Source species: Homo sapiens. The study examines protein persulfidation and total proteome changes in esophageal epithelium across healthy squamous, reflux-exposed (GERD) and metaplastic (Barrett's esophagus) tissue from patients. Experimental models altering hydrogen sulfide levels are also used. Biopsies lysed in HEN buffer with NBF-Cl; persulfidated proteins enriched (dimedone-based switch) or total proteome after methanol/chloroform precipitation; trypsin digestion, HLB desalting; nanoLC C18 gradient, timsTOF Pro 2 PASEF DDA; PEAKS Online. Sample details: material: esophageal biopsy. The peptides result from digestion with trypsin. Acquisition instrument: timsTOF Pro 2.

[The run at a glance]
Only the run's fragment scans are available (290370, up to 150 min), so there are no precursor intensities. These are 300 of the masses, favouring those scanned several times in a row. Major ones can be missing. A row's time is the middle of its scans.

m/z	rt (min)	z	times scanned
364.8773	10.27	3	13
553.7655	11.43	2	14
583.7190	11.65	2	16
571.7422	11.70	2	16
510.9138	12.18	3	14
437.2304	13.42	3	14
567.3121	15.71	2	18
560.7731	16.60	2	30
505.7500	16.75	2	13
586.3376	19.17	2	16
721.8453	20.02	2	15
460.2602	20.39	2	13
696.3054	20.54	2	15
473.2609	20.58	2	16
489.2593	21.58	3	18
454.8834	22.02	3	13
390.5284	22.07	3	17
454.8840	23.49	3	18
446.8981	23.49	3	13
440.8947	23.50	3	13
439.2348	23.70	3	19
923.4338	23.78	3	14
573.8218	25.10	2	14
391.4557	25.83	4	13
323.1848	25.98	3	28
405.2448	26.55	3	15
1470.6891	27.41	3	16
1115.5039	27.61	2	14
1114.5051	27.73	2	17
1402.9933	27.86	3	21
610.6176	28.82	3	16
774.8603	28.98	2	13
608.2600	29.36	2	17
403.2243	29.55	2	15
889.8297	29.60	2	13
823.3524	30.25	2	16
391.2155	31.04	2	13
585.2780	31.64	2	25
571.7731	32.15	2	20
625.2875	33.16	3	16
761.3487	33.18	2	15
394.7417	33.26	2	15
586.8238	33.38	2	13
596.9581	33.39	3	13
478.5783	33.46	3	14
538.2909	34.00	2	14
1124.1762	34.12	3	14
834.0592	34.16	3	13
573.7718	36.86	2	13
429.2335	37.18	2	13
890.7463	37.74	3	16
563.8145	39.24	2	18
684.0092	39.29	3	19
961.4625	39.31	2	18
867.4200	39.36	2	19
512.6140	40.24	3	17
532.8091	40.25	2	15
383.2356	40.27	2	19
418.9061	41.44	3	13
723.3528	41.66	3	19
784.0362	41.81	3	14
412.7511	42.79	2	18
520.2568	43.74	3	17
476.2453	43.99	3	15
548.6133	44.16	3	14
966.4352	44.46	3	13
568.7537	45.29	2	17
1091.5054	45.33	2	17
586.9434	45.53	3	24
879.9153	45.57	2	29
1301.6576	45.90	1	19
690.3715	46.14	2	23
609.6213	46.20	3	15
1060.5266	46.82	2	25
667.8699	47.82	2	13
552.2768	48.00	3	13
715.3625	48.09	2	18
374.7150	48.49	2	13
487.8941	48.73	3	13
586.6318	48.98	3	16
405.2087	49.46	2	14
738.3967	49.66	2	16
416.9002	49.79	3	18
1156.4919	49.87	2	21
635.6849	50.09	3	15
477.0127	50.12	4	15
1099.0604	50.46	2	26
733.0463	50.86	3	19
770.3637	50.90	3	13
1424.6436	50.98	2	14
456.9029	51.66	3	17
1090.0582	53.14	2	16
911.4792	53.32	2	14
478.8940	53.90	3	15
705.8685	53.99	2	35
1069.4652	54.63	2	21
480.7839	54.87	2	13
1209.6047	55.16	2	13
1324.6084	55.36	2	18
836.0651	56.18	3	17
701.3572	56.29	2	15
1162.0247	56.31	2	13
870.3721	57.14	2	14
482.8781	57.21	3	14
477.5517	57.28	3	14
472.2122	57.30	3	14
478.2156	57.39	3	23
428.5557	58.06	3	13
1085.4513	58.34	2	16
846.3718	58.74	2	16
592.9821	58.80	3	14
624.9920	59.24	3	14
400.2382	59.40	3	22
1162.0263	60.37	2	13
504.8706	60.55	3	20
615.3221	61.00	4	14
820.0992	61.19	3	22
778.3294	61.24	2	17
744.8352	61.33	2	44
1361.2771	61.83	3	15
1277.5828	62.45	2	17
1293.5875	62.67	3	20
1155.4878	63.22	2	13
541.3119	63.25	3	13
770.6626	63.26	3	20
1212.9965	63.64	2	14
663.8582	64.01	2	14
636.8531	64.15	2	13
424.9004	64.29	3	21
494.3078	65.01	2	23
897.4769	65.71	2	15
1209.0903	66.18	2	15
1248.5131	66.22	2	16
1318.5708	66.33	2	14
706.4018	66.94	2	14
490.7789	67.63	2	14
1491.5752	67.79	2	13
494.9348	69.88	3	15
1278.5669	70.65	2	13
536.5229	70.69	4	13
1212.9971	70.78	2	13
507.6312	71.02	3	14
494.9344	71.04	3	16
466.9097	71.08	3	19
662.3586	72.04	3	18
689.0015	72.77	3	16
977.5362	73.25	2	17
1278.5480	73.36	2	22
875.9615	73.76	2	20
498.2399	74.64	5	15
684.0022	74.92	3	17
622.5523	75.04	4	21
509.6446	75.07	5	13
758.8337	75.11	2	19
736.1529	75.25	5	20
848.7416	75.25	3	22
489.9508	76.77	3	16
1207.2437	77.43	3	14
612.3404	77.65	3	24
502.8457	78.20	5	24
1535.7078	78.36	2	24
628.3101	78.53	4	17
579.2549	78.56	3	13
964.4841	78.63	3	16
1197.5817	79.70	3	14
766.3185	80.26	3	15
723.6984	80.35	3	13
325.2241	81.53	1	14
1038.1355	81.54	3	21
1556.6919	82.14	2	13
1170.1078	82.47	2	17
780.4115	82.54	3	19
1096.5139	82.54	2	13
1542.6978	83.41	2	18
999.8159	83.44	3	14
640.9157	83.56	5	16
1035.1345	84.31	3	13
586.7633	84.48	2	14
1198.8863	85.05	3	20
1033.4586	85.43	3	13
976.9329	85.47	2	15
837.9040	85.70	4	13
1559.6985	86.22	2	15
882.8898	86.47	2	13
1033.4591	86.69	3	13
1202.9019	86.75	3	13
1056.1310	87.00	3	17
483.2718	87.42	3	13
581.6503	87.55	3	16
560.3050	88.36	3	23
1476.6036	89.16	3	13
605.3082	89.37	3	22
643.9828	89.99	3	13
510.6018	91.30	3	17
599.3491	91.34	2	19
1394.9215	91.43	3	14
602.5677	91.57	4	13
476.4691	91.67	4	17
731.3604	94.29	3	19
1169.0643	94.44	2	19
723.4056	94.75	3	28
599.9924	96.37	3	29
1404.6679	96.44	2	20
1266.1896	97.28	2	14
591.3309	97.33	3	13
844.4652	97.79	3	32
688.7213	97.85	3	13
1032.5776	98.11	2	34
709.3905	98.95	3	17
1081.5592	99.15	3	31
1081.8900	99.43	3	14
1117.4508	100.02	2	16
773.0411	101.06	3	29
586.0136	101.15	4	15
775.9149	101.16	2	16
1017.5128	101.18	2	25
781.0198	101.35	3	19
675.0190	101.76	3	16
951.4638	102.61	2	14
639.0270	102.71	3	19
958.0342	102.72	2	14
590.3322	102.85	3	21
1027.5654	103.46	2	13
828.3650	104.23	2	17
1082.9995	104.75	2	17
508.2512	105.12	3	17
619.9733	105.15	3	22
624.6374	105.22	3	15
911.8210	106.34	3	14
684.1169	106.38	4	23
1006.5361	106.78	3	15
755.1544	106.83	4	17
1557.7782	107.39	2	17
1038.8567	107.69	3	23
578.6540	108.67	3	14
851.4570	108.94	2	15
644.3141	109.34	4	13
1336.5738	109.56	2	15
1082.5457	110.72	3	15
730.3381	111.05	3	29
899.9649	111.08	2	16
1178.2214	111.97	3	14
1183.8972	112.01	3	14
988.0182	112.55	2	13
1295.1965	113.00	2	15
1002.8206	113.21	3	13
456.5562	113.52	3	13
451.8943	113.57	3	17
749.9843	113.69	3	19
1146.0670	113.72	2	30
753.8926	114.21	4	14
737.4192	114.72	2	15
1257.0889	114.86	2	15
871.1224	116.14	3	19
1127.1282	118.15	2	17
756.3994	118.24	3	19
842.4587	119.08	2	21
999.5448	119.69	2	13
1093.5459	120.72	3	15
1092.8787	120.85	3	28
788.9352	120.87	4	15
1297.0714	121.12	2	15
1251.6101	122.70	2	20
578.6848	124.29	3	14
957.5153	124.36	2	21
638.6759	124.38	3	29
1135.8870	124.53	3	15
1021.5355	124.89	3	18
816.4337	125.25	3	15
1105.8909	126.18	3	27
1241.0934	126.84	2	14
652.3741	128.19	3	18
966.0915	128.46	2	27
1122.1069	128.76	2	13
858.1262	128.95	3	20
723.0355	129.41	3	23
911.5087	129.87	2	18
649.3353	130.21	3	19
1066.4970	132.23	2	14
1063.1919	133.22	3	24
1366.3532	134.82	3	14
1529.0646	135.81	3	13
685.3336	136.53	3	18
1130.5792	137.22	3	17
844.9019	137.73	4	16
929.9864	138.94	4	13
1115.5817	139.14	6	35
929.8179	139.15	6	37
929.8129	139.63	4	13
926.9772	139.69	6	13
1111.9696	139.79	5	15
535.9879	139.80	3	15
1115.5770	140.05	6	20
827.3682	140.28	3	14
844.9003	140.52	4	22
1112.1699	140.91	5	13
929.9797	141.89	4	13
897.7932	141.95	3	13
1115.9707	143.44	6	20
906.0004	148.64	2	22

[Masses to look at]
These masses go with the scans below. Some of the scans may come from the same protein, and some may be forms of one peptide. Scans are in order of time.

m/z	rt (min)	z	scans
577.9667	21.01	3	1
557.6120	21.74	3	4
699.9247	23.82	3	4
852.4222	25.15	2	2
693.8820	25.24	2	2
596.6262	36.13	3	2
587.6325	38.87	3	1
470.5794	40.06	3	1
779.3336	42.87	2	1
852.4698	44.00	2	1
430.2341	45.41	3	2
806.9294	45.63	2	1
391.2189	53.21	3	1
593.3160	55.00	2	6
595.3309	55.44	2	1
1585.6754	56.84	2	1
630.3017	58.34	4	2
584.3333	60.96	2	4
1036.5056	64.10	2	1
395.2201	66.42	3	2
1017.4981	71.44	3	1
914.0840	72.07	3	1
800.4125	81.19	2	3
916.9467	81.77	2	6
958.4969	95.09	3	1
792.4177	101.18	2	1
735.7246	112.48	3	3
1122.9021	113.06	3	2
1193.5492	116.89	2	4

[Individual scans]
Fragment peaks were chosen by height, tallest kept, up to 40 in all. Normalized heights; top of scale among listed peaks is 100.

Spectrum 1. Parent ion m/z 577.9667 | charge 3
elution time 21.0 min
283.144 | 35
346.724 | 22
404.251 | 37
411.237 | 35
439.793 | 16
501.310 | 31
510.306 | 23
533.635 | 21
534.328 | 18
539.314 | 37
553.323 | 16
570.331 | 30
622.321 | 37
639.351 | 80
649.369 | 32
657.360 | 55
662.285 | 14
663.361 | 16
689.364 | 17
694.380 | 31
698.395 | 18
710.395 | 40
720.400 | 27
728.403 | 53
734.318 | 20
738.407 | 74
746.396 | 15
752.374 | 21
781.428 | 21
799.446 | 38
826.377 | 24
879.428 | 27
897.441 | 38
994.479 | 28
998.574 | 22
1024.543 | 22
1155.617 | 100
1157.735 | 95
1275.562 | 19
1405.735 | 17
Rank 1: EVVKGPGAPAASS(ph)PTRK [highly likely]
From: Beta/gamma crystallin domain-containing protein 2 (CRYBG2, Q8N1P7)
Ions assigned: y3 at 404.251, y4 at 501.310, y5-H3PO4 at 570.331, b7-H2O at 649.369, y6-H3PO4 at 657.360, b8-H2O at 720.400, y7-H3PO4 at 728.403, b8 at 738.407, y15(2+) at 752.374, y8-H3PO4 at 799.446, y7 at 826.377, y9 at 994.479, y11-H3PO4 at 1024.543

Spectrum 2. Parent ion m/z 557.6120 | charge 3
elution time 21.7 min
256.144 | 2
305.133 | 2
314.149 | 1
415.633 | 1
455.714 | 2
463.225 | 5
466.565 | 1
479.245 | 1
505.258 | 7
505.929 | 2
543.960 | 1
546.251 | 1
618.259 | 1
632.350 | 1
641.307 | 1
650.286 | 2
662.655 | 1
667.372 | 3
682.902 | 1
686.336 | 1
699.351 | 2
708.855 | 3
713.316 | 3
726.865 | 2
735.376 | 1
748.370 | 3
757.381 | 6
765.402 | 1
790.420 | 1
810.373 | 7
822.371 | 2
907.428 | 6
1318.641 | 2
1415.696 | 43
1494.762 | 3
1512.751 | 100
Rank 1: SAPPTRGPPPSYGGSSR [highly likely]
From: RNA-binding motif protein, X chromosome (RBMX, P38159)
Ions assigned: y6-NH3(2+) at 305.133, y5 at 463.225, y14-H2O(2+) at 699.351, y7 at 713.316, y15-NH3(2+) at 748.370, y8 at 810.373, y9 at 907.428, y13 at 1318.641, y14 at 1415.696, y15 at 1512.751

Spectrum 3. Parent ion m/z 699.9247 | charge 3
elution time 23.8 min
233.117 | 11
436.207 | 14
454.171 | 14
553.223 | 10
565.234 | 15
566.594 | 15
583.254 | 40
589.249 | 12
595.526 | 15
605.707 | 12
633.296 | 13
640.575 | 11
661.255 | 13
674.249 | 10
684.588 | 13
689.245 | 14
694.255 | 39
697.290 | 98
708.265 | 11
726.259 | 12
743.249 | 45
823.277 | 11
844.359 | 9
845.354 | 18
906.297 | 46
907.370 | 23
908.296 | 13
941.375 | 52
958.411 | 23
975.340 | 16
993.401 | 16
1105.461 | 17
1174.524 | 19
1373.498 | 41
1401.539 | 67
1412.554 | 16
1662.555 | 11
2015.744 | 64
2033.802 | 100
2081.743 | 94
Rank 1: GGHMDDGGYSM(diox)NFNM(ox)SSSR [less likely]
From: RNA-binding motif protein, X chromosome (RBMX, P38159) (or a close relative), if the peptide is right
Ions assigned: y4 at 436.207, y5-H2O at 565.234, y5 at 583.254, y6-CH4SO at 633.296, p-NH3(3+) at 694.255, y6 at 697.290, b15-NH3(2+) at 823.277, y7 at 844.359, y8-NH3 at 941.375, y8 at 958.411, b15 at 1662.555

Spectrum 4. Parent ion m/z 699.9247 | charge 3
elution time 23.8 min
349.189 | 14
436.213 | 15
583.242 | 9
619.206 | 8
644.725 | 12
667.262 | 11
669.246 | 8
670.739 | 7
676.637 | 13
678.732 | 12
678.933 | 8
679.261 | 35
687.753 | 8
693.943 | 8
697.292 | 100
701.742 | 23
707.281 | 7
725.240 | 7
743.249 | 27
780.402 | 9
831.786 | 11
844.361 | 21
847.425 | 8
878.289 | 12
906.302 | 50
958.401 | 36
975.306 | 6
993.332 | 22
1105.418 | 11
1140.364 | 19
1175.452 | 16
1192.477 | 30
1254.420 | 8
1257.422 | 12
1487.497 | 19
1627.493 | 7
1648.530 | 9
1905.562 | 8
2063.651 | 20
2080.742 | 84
Rank 1: GGHM(diox)DDGGYSMNFNM(ox)SSSR [less likely]; GGHMDDGGYSM(diox)NFNM(ox)SSSR [less likely]
From: RNA-binding motif protein, X chromosome (RBMX, P38159) (or a close relative), if the peptide is right
Ions assigned for the first candidate: y3 at 349.189, y4 at 436.213, y5 at 583.242, b12-NH3(2+) at 619.206, y6 at 697.292, b15(2+) at 831.786, y7 at 844.361, y8 at 958.401, b11 at 1140.364, b12 at 1254.420

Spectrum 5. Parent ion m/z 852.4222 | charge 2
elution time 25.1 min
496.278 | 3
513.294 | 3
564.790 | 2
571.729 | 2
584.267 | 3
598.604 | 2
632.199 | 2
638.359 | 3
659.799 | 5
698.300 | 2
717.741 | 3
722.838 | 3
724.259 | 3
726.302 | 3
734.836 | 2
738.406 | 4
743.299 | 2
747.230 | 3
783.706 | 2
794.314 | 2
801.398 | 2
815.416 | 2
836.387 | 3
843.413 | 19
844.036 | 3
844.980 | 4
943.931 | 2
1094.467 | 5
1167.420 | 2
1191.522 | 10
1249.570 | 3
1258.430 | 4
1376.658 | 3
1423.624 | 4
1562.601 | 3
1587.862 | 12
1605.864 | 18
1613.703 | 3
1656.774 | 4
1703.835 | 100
Rank 1: EVVKGPGAPAASS(ph)PTQK [less likely]; EVVKGPGAPAAS(ph)SPTQK [less likely]; EVVKGPGAPAASSPT(ph)QK [less likely]
From: Beta/gamma crystallin domain-containing protein 2 (CRYBG2, Q8N1P7), if the peptide is right
Ions assigned for the first candidate: b5-NH3 at 496.278, b5 at 513.294, b8 at 738.406, p-H2O(2+) at 843.413, y11 at 1094.467, y12 at 1191.522, y14 at 1376.658

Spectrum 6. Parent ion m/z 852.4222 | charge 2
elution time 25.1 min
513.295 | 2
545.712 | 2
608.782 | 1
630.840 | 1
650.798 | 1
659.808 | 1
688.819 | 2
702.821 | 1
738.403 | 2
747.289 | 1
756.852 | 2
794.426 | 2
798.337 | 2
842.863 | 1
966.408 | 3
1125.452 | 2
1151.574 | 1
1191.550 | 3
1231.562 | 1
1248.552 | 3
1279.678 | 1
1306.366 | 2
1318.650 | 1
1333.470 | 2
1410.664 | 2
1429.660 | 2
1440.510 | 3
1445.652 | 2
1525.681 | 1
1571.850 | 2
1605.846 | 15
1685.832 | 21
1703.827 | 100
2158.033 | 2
Rank 1: EVVKGPGAPAASS(ph)PTQK [more likely than not]; EVVKGPGAPAAS(ph)SPTQK [less likely]
From: Beta/gamma crystallin domain-containing protein 2 (CRYBG2, Q8N1P7)
Ions assigned for the first candidate: b5 at 513.295, y14(2+) at 688.819, b8 at 738.403, y7 at 798.337, y9 at 966.408, y12 at 1191.550, b13 at 1231.562, y13 at 1248.552, b15 at 1429.660, p at 1703.827

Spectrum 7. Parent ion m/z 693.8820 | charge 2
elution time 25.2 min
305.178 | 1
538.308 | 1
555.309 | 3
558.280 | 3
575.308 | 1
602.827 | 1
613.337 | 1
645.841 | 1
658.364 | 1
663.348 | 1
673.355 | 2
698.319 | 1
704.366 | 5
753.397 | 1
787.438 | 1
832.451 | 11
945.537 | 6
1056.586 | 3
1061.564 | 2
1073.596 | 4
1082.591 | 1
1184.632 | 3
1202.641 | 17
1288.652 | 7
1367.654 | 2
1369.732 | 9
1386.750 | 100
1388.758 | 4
Rank 1: AIEQLKEQAATGK [almost certain]
From: Eukaryotic translation initiation factor 2A (EIF2A, Q9BY44)
Ions assigned: y3 at 305.178, b5 at 555.309, y6-NH3 at 558.280, y6 at 575.308, y12(2+) at 658.364, y7 at 704.366, y8 at 832.451, y9 at 945.537, y10-NH3 at 1056.586, y10 at 1073.596, b10 at 1082.591, y11-H2O at 1184.632, y11 at 1202.641, p at 1386.750

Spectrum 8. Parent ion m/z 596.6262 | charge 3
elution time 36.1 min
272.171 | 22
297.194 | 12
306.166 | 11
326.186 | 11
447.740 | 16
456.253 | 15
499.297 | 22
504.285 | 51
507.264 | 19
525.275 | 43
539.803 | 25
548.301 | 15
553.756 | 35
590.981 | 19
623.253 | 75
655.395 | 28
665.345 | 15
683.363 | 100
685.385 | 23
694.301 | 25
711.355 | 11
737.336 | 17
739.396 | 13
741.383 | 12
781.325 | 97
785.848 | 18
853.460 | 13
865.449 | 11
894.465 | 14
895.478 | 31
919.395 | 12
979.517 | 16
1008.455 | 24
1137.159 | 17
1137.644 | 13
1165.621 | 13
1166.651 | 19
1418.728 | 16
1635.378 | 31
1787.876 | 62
Rank 1: RKDVPSPGGLSAPSS(ph)PR [highly likely]
From: Beta/gamma crystallin domain-containing protein 2 (CRYBG2, Q8N1P7)
Ions assigned: y2 at 272.171, b9(2+) at 447.740, b4 at 499.297, b10(2+) at 504.285, y5-H3PO4 at 525.275, y5 at 623.253, y6 at 694.301, y7 at 781.325, y9-H3PO4 at 853.460, b9 at 894.465, y10 at 1008.455, b12 at 1165.621, b15-H3PO4 at 1418.728, p at 1787.876

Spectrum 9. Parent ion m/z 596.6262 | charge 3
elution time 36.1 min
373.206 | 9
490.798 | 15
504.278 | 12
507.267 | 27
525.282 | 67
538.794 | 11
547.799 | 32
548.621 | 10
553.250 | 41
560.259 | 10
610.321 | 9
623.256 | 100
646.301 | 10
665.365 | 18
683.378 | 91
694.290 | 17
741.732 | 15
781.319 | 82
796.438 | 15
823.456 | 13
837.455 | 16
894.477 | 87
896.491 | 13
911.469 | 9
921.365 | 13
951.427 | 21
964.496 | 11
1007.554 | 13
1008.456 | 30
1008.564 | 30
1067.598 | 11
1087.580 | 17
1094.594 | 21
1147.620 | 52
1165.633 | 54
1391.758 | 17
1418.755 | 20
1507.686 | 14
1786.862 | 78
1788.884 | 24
Same precursor as scan 8 and at about the same time. The peaks in common include scan 8's b9, b10(2+), b12, y5, y6, y7 and y10.
Rank 1: RKDVPSPGGLSAPSS(ph)PR [highly likely]; RKDVPSPGGLSAPS(ph)SPR [less likely]
From: Beta/gamma crystallin domain-containing protein 2 (CRYBG2, Q8N1P7)
Ions assigned for the first candidate: b10(2+) at 504.278, y5-H3PO4 at 525.282, b11-H2O(2+) at 538.794, b11(2+) at 547.799, y11(2+) at 553.250, y5 at 623.256, b6-H2O at 665.365, b6 at 683.378, y6 at 694.290, y7 at 781.319, y8-H3PO4 at 796.438, b8 at 837.455, b9 at 894.477, y9 at 951.427, b10 at 1007.554, y10 at 1008.456, b11 at 1094.594, b12-H2O at 1147.620, b12 at 1165.633, b15-H3PO4 at 1418.755

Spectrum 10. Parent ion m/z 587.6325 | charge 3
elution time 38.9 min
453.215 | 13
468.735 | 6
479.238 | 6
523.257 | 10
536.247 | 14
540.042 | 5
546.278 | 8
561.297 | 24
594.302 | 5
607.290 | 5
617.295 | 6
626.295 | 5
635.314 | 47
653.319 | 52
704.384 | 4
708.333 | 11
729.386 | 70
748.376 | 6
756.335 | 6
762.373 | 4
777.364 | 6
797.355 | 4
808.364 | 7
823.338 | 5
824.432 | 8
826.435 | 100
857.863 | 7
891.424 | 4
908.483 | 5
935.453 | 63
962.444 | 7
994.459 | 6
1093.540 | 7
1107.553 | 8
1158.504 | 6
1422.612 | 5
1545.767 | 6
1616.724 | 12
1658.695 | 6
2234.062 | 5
Rank 1: SEHVTVPGQPPAPSTTR [highly likely]
From: Beta/gamma crystallin domain-containing protein 2 (CRYBG2, Q8N1P7)
Ions assigned: b4 at 453.215, b5-H2O at 536.247, y11-NH3(2+) at 546.278, y5 at 561.297, b6-H2O at 635.314, b6 at 653.319, y14(2+) at 704.384, y7 at 729.386, y8 at 826.435, b9 at 935.453

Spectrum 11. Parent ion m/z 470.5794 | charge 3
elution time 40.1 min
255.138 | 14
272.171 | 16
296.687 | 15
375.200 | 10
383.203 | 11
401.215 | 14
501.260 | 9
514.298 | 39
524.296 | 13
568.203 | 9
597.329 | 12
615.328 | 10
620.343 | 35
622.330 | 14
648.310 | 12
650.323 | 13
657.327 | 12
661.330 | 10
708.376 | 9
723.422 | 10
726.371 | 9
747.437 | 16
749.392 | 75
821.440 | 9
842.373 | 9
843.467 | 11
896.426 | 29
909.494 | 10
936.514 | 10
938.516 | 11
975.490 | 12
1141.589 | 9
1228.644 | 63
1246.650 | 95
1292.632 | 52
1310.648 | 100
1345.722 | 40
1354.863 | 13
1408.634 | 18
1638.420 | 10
Rank 1: VN(-nh3)GRPLEM(ox)IEPR [more likely than not]
From: Small ribosomal subunit protein uS9 (RPS16, P62249), if the peptide is right
Ions assigned: y2 at 272.171, b7(2+) at 375.200, y3-H2O at 383.203, y3 at 401.215, y4 at 514.298, y5 at 661.330, y6-CH4SO at 726.371, b7 at 749.392, b8 at 896.426, y8-CH4SO at 936.514, y11-CH4SO at 1246.650, y11-H2O at 1292.632, y11 at 1310.648

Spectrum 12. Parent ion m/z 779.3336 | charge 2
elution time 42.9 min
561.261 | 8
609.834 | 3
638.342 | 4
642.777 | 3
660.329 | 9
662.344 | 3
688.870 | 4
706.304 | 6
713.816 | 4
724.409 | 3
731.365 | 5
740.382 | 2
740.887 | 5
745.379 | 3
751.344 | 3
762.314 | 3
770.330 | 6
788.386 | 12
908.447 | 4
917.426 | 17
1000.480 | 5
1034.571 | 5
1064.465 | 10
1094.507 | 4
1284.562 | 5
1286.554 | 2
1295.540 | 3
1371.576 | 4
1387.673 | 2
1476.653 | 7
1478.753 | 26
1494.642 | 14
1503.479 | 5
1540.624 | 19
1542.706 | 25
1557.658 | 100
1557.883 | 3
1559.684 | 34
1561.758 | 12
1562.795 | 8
Rank 1: WSGYM(ox)EGAVEAGER [almost certain]
From: Amine oxidase [flavin-containing] A (MAOA, P21397) (or a close relative)
Ions assigned: y5 at 561.261, y12(2+) at 642.777, y6 at 660.329, y7 at 731.365, p-H2O(2+) at 770.330, y8 at 788.386, y9 at 917.426, y10 at 1064.465, y13 at 1371.576, p at 1557.658

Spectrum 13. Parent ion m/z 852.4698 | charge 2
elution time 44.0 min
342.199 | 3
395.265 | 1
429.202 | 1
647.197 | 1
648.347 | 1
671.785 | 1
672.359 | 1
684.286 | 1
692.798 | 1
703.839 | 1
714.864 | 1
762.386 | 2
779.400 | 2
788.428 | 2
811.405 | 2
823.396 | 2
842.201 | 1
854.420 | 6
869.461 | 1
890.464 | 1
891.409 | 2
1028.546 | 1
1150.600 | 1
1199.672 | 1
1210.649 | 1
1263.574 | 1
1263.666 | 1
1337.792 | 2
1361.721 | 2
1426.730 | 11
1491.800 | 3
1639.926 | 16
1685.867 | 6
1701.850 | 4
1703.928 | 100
Rank 1: IVEVLLM(ox)KDRETNK [highly likely]
From: RNA-binding motif protein, X chromosome (RBMX, P38159) (or a close relative)
Ions assigned: b3 at 342.199, y6 at 762.386, y7 at 890.464, y9 at 1150.600, y10-CH4SO at 1199.672, y10 at 1263.666, y12 at 1491.800

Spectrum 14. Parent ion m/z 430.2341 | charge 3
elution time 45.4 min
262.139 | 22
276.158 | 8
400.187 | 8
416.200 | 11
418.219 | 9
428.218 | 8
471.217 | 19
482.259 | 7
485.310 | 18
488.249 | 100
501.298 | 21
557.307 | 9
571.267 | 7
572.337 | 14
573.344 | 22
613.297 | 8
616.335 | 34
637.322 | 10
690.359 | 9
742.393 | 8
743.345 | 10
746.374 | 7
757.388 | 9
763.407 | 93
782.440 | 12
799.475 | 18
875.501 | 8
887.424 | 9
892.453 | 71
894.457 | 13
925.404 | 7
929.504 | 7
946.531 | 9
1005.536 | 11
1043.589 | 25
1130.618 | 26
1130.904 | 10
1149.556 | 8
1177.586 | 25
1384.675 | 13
Rank 1: SASPFNLAEKPK [almost certain]
From: Proteasome adapter and scaffold protein ECM29 (ECPAS, Q5VYK3)
Ions assigned: y4 at 501.298, y10-NH3(2+) at 557.307, y5 at 572.337, y7-NH3 at 782.440, y7 at 799.475, y8-NH3 at 929.504, y8 at 946.531, y9 at 1043.589, y10 at 1130.618

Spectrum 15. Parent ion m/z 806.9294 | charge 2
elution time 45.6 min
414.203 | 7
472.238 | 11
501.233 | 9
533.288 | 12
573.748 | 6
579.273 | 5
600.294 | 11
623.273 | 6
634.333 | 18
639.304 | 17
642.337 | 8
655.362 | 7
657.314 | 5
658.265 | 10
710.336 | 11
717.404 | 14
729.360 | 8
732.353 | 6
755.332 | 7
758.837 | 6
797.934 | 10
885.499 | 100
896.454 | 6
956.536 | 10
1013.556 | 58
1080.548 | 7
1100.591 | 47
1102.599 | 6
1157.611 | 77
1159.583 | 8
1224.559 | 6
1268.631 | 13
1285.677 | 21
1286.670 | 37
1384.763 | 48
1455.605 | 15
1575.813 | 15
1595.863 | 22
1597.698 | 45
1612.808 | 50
Rank 1: EVVQGSGAPAALSTTPK [almost certain]
From: Beta/gamma crystallin domain-containing protein 2 (CRYBG2, Q8N1P7)
Ions assigned: y5 at 533.288, b6 at 600.294, y14-H2O(2+) at 634.333, b7-H2O at 639.304, b7 at 657.314, b8-H2O at 710.336, y7 at 717.404, p-H2O(2+) at 797.934, y9 at 885.499, b10 at 896.454, y10 at 956.536, y11 at 1013.556, b12 at 1080.548, y12 at 1100.591, y13 at 1157.611, b14 at 1268.631, y14 at 1285.677, y15 at 1384.763

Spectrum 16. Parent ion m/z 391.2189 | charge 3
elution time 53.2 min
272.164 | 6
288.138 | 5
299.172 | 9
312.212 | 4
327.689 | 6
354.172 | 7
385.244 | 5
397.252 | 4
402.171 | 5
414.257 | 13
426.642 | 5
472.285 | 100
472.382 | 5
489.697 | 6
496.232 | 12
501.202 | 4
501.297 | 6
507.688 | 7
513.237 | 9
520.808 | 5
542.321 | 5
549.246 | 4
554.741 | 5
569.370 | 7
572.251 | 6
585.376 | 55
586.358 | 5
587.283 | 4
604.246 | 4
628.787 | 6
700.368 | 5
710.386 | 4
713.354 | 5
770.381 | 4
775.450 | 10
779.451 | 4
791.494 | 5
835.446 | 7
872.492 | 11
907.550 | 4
Rank 1: GNKPW(kyn)ISLPR [less likely]
From: Small ribosomal subunit protein eS4, X isoform (RPS4X, P62701) (or a close relative), if the peptide is right
Ions assigned: y4 at 472.285, y5 at 585.376, b5 at 587.283, b6 at 700.368, b7-NH3 at 770.381, y6 at 775.450, y7 at 872.492

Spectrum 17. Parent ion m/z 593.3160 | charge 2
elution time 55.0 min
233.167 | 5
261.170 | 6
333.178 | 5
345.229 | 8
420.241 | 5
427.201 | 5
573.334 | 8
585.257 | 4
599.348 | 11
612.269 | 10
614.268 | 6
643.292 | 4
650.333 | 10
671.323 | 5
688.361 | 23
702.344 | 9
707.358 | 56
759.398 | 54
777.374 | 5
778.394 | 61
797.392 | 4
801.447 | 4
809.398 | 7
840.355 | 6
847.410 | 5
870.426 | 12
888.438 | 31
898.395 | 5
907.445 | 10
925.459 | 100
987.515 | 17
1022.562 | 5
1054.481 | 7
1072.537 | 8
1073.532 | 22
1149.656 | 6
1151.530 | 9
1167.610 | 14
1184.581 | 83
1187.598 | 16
Rank 1: IFFAGTETATK [almost certain]
From: Amine oxidase [flavin-containing] A (MAOA, P21397)
Ions assigned: a2 at 233.167, y4 at 420.241, y6 at 650.333, y7 at 707.358, y8 at 778.394, y9-H2O at 907.445, y9 at 925.459, y10 at 1072.537

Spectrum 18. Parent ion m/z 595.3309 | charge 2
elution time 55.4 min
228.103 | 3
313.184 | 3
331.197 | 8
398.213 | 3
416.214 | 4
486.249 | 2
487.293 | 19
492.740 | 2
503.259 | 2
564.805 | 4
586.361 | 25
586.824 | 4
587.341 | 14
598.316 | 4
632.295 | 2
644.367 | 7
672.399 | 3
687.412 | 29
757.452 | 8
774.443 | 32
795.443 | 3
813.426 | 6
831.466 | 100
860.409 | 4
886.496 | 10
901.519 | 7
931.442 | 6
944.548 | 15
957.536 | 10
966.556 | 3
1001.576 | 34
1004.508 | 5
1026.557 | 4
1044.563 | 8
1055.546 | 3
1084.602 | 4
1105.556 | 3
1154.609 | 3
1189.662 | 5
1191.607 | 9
Rank 1: STGLGSTVGAALR [almost certain]
From: Beta/gamma crystallin domain-containing protein 2 (CRYBG2, Q8N1P7)
Ions assigned: internal-GAAL at 313.184, b5 at 416.214, y5 at 487.293, y6 at 586.361, p-NH3(2+) at 586.824, y7 at 687.412, y8 at 774.443, y9 at 831.466, y10 at 944.548, y11 at 1001.576, y12-H2O at 1084.602
Probably mixed in: M(ox)SAEINEIIR (2+, m/z 596.31): y5 at 644.367, y6 at 757.452, y7 at 886.496, y8 at 957.536, y9 at 1044.563

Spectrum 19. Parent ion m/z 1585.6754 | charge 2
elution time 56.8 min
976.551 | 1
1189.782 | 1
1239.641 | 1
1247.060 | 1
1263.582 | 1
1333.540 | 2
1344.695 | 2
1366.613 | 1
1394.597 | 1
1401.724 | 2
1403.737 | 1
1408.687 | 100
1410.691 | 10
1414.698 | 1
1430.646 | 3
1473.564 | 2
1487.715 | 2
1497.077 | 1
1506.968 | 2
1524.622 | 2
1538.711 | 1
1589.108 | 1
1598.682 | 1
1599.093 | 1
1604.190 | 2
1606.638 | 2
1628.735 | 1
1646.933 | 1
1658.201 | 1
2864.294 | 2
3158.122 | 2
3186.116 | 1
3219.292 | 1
Rank 1: no confident match

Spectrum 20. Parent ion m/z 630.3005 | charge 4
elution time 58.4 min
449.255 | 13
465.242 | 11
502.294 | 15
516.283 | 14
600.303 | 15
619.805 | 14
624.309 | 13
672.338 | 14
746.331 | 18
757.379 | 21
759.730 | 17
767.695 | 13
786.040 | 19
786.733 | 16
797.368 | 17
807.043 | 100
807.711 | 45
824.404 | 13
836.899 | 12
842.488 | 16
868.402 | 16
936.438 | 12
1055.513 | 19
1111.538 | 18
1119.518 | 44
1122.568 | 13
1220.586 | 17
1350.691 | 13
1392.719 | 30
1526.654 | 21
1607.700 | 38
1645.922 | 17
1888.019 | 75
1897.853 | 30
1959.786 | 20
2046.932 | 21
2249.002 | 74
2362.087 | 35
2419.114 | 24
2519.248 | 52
Rank 1: VGLGFFYKDEDKPEDEM(ox)AQKR [highly likely]
From: Calmodulin-regulated spectrin-associated protein 3 (CAMSAP3, Q9P1Y5)
Ions assigned: y10(2+) at 624.309, y12(2+) at 746.331, y20(3+) at 807.043, y9-CH4SO at 1055.513, y9 at 1119.518, y15 at 1897.853, y18 at 2249.002, y19 at 2362.087, y20 at 2419.114

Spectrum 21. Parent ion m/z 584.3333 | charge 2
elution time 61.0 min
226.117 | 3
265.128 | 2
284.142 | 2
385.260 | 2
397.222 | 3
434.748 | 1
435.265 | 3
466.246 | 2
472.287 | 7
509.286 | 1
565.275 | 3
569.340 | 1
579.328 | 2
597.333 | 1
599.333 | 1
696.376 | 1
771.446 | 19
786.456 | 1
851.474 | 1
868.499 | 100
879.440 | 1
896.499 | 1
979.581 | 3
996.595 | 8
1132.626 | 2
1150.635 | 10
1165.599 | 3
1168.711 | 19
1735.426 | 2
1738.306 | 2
Rank 1: GNKPWISLPR [almost certain]
From: Small ribosomal subunit protein eS4, X isoform (RPS4X, P62701) (or a close relative)
Ions assigned: y3 at 385.260, b4 at 397.222, y7(2+) at 434.748, y4 at 472.287, internal-PWISL at 597.333, b6 at 696.376, y6 at 771.446, y7-NH3 at 851.474, y7 at 868.499, b8 at 896.499, y8-NH3 at 979.581, y8 at 996.595

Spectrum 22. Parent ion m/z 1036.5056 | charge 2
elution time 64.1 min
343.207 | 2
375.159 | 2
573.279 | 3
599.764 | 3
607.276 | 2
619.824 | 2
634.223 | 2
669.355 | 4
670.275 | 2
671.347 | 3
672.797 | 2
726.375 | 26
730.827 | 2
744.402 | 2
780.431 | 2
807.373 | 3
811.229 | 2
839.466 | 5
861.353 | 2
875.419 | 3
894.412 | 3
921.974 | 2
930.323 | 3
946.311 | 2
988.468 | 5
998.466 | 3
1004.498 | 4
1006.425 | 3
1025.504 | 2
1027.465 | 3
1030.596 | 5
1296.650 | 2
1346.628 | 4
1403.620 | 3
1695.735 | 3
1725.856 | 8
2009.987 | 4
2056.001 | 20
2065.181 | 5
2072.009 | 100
Rank 1: NQM(ox)APTM(ox)SLQVIGPPSPGSK [about even]
From: Beta/gamma crystallin domain-containing protein 2 (CRYBG2, Q8N1P7), if the peptide is right
Ions assigned: y7 at 669.355, y8 at 726.375, y9 at 839.466, b9 at 1006.425, b12 at 1346.628, p at 2072.009

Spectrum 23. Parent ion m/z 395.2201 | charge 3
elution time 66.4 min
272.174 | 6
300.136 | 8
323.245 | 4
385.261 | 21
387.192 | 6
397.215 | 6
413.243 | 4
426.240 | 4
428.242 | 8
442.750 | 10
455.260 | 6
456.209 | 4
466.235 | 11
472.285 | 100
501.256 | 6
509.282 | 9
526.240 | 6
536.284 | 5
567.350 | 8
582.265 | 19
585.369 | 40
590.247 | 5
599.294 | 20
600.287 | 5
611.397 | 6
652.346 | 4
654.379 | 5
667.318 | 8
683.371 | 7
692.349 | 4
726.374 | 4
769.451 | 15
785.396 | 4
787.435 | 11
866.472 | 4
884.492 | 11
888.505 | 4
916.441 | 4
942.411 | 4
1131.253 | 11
Against scan 21, the neutral mass is about 15.99 Da heavier. Recurring here: that scan's b4, y3 and y4. Moved by the same mass, divided by the ion's charge: that scan's y6 to 787.435, y7 to 884.492, y7(2+) to 442.750.
Rank 1: GNKPW(ox)ISLPR [highly likely]
From: Small ribosomal subunit protein eS4, X isoform (RPS4X, P62701) (or a close relative)
Ions assigned: y2 at 272.174, y3 at 385.261, b4 at 397.215, y7(2+) at 442.750, y4-NH3 at 455.260, y4 at 472.285, y5-H2O at 567.350, b5-NH3 at 582.265, y5 at 585.369, b5 at 599.294, y6 at 787.435, y7-H2O at 866.472, y7 at 884.492

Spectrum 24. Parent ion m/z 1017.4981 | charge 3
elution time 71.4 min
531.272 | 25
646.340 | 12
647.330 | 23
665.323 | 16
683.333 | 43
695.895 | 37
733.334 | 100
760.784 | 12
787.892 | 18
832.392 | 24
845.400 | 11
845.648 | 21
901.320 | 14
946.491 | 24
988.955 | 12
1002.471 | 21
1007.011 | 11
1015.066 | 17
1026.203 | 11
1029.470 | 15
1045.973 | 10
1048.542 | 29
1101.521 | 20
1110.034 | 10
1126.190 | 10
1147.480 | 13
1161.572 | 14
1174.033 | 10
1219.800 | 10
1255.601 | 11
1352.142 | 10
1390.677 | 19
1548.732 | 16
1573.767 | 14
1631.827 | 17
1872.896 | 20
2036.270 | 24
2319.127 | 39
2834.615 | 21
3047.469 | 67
Rank 1: VSPSPGGTPAPVPTGAEASTESQLVSDPTEGK [highly likely]
From: Beta/gamma crystallin domain-containing protein 2 (CRYBG2, Q8N1P7)
Ions assigned: y5 at 531.272, b8-H2O at 665.323, b8 at 683.333, y7 at 733.334, y8 at 832.392, y20(2+) at 1002.471, y13 at 1390.677, y15 at 1548.732, b18 at 1573.767, b21-H2O at 1872.896

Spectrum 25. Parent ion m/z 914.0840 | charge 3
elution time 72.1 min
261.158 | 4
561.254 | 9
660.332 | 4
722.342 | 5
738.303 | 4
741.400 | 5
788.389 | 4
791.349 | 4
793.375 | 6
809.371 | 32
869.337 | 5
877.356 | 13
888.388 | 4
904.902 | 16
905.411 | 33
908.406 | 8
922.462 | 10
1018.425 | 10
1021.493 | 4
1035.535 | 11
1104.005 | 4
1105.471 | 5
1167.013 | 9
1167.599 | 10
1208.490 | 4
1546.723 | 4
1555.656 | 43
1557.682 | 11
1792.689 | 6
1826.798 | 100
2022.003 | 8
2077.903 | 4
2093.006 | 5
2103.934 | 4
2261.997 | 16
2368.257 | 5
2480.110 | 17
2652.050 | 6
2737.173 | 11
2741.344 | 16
Rank 1: IFFAGTETATKWSGYM(diox)EGAVEAGER [less likely]; IFFAGTETATKW(diox)SGYMEGAVEAGER [less likely]
From: Amine oxidase [flavin-containing] A (MAOA, P21397), if the peptide is right
Ions assigned for the first candidate: b2 at 261.158, y5 at 561.254, y6 at 660.332, y8 at 788.389, p-NH3(3+) at 908.406, b10-H2O at 1021.493, y22(2+) at 1167.013, b11 at 1167.599, y14-H2O at 1555.656, y19 at 2103.934, y21 at 2261.997, y23 at 2480.110

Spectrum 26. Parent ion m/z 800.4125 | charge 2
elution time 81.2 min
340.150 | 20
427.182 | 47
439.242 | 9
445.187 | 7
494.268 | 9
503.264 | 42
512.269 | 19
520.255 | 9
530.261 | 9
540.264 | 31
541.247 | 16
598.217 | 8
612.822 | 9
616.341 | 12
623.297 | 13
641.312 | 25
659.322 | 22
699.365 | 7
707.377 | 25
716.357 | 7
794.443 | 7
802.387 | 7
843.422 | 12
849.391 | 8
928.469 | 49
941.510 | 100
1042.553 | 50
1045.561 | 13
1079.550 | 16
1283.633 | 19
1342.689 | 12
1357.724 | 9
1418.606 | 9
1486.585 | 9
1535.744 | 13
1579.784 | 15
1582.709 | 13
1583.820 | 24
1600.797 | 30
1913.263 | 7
Rank 1: ELDSITPEVLP(ox)GWK [less likely]; ELDSITPEVLPGW(ox)K [less likely]
From: MICOS complex subunit MIC60 (IMMT, Q16891), if the peptide is right
Ions assigned for the first candidate: b3-H2O at 340.150, b4-H2O at 427.182, b4 at 445.187, y4 at 503.264, b5-H2O at 540.264, y5 at 616.341, b6-H2O at 641.312, b6 at 659.322, y8 at 941.510, y9 at 1042.553, b10-H2O at 1079.550, y12 at 1357.724

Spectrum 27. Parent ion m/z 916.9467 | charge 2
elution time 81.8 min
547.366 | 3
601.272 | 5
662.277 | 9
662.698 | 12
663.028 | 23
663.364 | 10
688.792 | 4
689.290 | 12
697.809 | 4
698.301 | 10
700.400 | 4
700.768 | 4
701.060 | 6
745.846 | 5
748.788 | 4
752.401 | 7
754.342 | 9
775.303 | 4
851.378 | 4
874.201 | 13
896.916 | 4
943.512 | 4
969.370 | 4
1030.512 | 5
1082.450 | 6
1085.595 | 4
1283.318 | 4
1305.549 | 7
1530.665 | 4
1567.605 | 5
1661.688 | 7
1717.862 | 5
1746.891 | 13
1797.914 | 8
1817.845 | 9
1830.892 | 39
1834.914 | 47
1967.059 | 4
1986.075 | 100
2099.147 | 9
Rank 1: DAAAGPDVGAAGDAPAPAPNK [about even]; DQMAATEQDKTPLQQK isolated at M+1 [less likely]
From: Diacylglycerol O-acyltransferase 1 (DGAT1, O75907), if the peptide is right
Ions assigned for the first candidate: b9 at 754.342, y20 at 1717.862

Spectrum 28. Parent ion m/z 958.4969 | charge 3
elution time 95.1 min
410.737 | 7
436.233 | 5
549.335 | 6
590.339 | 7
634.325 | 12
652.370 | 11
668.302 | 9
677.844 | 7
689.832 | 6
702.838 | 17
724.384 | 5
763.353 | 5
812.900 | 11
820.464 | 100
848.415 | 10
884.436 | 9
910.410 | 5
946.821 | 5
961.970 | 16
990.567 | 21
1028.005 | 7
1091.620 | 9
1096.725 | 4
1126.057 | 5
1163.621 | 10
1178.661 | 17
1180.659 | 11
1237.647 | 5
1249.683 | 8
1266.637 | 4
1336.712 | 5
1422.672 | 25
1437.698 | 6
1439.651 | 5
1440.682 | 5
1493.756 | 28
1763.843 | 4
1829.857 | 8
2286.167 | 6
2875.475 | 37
Rank 1: (pyro)-QLPETGTAELKDSSALASTGIPASAHLPK [highly likely]
From: Beta/gamma crystallin domain-containing protein 2 (CRYBG2, Q8N1P7)
Ions assigned: y8(2+) at 410.737, y6 at 652.370, b8-H2O at 763.353, b16(2+) at 812.900, y8 at 820.464, b17(2+) at 848.415, b9 at 910.410, b20-H2O(2+) at 961.970, y10 at 990.567, y11 at 1091.620, y12 at 1178.661, y13 at 1249.683, b12 at 1266.637, b14-H2O at 1422.672, b14 at 1440.682

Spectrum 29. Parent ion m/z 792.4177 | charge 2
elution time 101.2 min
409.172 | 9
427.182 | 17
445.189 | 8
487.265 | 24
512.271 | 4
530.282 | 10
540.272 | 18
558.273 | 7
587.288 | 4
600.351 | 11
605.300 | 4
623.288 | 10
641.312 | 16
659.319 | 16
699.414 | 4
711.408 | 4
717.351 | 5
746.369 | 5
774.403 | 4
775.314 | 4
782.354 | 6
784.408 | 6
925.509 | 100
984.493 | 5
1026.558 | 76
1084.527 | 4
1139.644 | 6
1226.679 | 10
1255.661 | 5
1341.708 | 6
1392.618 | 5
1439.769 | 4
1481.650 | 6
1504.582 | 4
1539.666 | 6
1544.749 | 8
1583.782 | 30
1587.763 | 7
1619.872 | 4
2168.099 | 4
Rank 1: ELDSITPEVLPGWK [almost certain]
From: MICOS complex subunit MIC60 (IMMT, Q16891)
Ions assigned: b4-H2O at 427.182, b4 at 445.189, y4 at 487.265, a5 at 530.282, b5-H2O at 540.272, b5 at 558.273, y5 at 600.351, b6-H2O at 641.312, b6 at 659.319, y6 at 699.414, y8 at 925.509, b9 at 984.493, y9 at 1026.558, y10 at 1139.644, y11 at 1226.679, y12 at 1341.708

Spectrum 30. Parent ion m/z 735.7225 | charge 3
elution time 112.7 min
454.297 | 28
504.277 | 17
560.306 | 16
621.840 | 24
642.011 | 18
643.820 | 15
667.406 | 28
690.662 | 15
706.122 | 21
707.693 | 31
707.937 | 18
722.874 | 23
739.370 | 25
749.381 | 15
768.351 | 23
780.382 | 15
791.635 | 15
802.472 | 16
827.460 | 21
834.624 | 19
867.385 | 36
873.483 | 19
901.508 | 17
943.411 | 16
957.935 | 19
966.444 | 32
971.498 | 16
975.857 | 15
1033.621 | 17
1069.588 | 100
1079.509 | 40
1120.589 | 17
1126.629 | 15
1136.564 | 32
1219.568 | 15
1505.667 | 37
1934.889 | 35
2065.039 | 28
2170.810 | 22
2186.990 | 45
Rank 1: SDKLFEM(ox)VLGPAAYNVPLPK [highly likely]
From: MICOS complex subunit MIC60 (IMMT, Q16891)
Ions assigned: y4 at 454.297, internal-DKLF at 504.277, b12-H2O(2+) at 643.820, y6 at 667.406, b7 at 867.385, y8 at 901.508, b8 at 966.444, y10 at 1069.588, y11 at 1126.629, b10 at 1136.564

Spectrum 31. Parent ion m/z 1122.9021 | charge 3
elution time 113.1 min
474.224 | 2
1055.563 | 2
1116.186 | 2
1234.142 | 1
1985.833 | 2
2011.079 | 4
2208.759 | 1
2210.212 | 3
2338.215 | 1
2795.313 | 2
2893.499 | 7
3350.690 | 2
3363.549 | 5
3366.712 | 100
Rank 1: AATTEPTEVEEVVPALEPTETLLSEKEINAR [about even]
From: Bcl-2-like protein 13 (BCL2L13, Q9BXK5), if the peptide is right
Ions assigned: b5 at 474.224, y19(2+) at 1055.563, y22(2+) at 1234.142, y18 at 2011.079, y21 at 2338.215, y26 at 2893.499, p at 3366.712

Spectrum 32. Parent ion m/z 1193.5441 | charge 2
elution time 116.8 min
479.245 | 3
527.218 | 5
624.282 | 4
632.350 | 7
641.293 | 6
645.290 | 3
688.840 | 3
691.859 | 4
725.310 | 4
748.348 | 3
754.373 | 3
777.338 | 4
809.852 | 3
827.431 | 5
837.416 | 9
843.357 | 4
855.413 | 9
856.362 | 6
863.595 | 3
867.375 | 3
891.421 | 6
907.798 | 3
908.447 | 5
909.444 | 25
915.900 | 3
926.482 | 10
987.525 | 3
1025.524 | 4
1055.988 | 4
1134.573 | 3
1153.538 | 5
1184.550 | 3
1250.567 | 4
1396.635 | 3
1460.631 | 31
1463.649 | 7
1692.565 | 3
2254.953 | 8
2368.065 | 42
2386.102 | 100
Rank 1: NYLSYLTAPDYSAFETDIM(ox)R [about even]
From: Pre-mRNA-splicing factor SPF27 (BCAS2, O75934), if the peptide is right
Ions assigned: b5 at 641.293, b6 at 754.373, a7 at 827.431, b7-H2O at 837.416, b7 at 855.413, b8-H2O at 908.447, b8-NH3 at 909.444, p-H2O(2+) at 1184.550, y12-CH4SO at 1396.635, y12 at 1460.631, p at 2386.102

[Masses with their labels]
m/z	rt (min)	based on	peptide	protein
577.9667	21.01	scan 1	EVVKGPGAPAASS(ph)PTRK	CRYBG2
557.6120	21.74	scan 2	SAPPTRGPPPSYGGSSR	RBMX
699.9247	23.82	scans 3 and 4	GGHMDDGGYSM(diox)NFNM(ox)SSSR (only a guess)	RBMX (or a close relative), if the peptide is right
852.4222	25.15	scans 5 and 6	EVVKGPGAPAASS(ph)PTQK (site uncertain)	CRYBG2
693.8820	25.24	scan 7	AIEQLKEQAATGK	EIF2A
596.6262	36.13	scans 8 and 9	RKDVPSPGGLSAPSS(ph)PR	CRYBG2
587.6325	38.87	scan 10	SEHVTVPGQPPAPSTTR	CRYBG2
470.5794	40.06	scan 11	VN(-nh3)GRPLEM(ox)IEPR (uncertain)	RPS16, if the peptide is right
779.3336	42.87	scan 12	WSGYM(ox)EGAVEAGER	MAOA (or a close relative)
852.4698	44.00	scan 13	IVEVLLM(ox)KDRETNK	RBMX (or a close relative)
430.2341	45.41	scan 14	SASPFNLAEKPK	ECPAS
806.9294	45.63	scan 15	EVVQGSGAPAALSTTPK	CRYBG2
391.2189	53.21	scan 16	GNKPW(kyn)ISLPR (only a guess)	RPS4X (or a close relative), if the peptide is right
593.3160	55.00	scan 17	IFFAGTETATK	MAOA
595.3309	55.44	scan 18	STGLGSTVGAALR	CRYBG2
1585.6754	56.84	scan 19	unknown	-
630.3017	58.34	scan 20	VGLGFFYKDEDKPEDEM(ox)AQKR	CAMSAP3
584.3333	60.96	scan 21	GNKPWISLPR	RPS4X (or a close relative)
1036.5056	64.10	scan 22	NQM(ox)APTM(ox)SLQVIGPPSPGSK (uncertain)	CRYBG2, if the peptide is right
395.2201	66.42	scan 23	GNKPW(ox)ISLPR	RPS4X (or a close relative)
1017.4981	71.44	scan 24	VSPSPGGTPAPVPTGAEASTESQLVSDPTEGK	CRYBG2
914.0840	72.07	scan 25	IFFAGTETATKWSGYM(diox)EGAVEAGER (only a guess)	MAOA, if the peptide is right
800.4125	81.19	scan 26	ELDSITPEVLP(ox)GWK (only a guess)	IMMT, if the peptide is right
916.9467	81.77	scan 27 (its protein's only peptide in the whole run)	DAAAGPDVGAAGDAPAPAPNK (only a guess)	DGAT1, if the peptide is right (rests on one peptide)
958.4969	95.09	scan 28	(pyro)-QLPETGTAELKDSSALASTGIPASAHLPK	CRYBG2
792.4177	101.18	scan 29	ELDSITPEVLPGWK	IMMT
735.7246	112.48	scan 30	SDKLFEM(ox)VLGPAAYNVPLPK	IMMT
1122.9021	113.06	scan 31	AATTEPTEVEEVVPALEPTETLLSEKEINAR (uncertain)	BCL2L13, if the peptide is right
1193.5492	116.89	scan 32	NYLSYLTAPDYSAFETDIM(ox)R (uncertain)	BCAS2, if the peptide is right

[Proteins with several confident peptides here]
- Scans 1, 6, 8, 9, 10, 15, 18, 24 and 28: 8 peptides of Beta/gamma crystallin domain-containing protein 2 (CRYBG2, Q8N1P7). These scans cover residues 263-304, 410-443, 462-478, 496-512, 564-580 and 715-746 of its 1661 residues. Scans 5 and 22 may belong here too.
- Scans 2 and 13: 2 peptides of RNA-binding motif protein, X chromosome (RBMX, P38159). These scans cover residues 34-47 and 293-309 of its 391 residues. 1 of the peptides could also come from a close relative. Scans 3 and 4 may belong here too.
- Scans 12 and 17: 2 peptides of Amine oxidase [flavin-containing] A (MAOA, P21397). These scans cover residues 430-454 of its 527 residues. 1 of the peptides could also come from a close relative. Scan 25 may belong here too.
- Scans 29 and 30: 2 peptides of MICOS complex subunit MIC60 (IMMT, Q16891). These scans cover residues 82-101 and 372-385 of its 758 residues. Scan 26 may belong here too.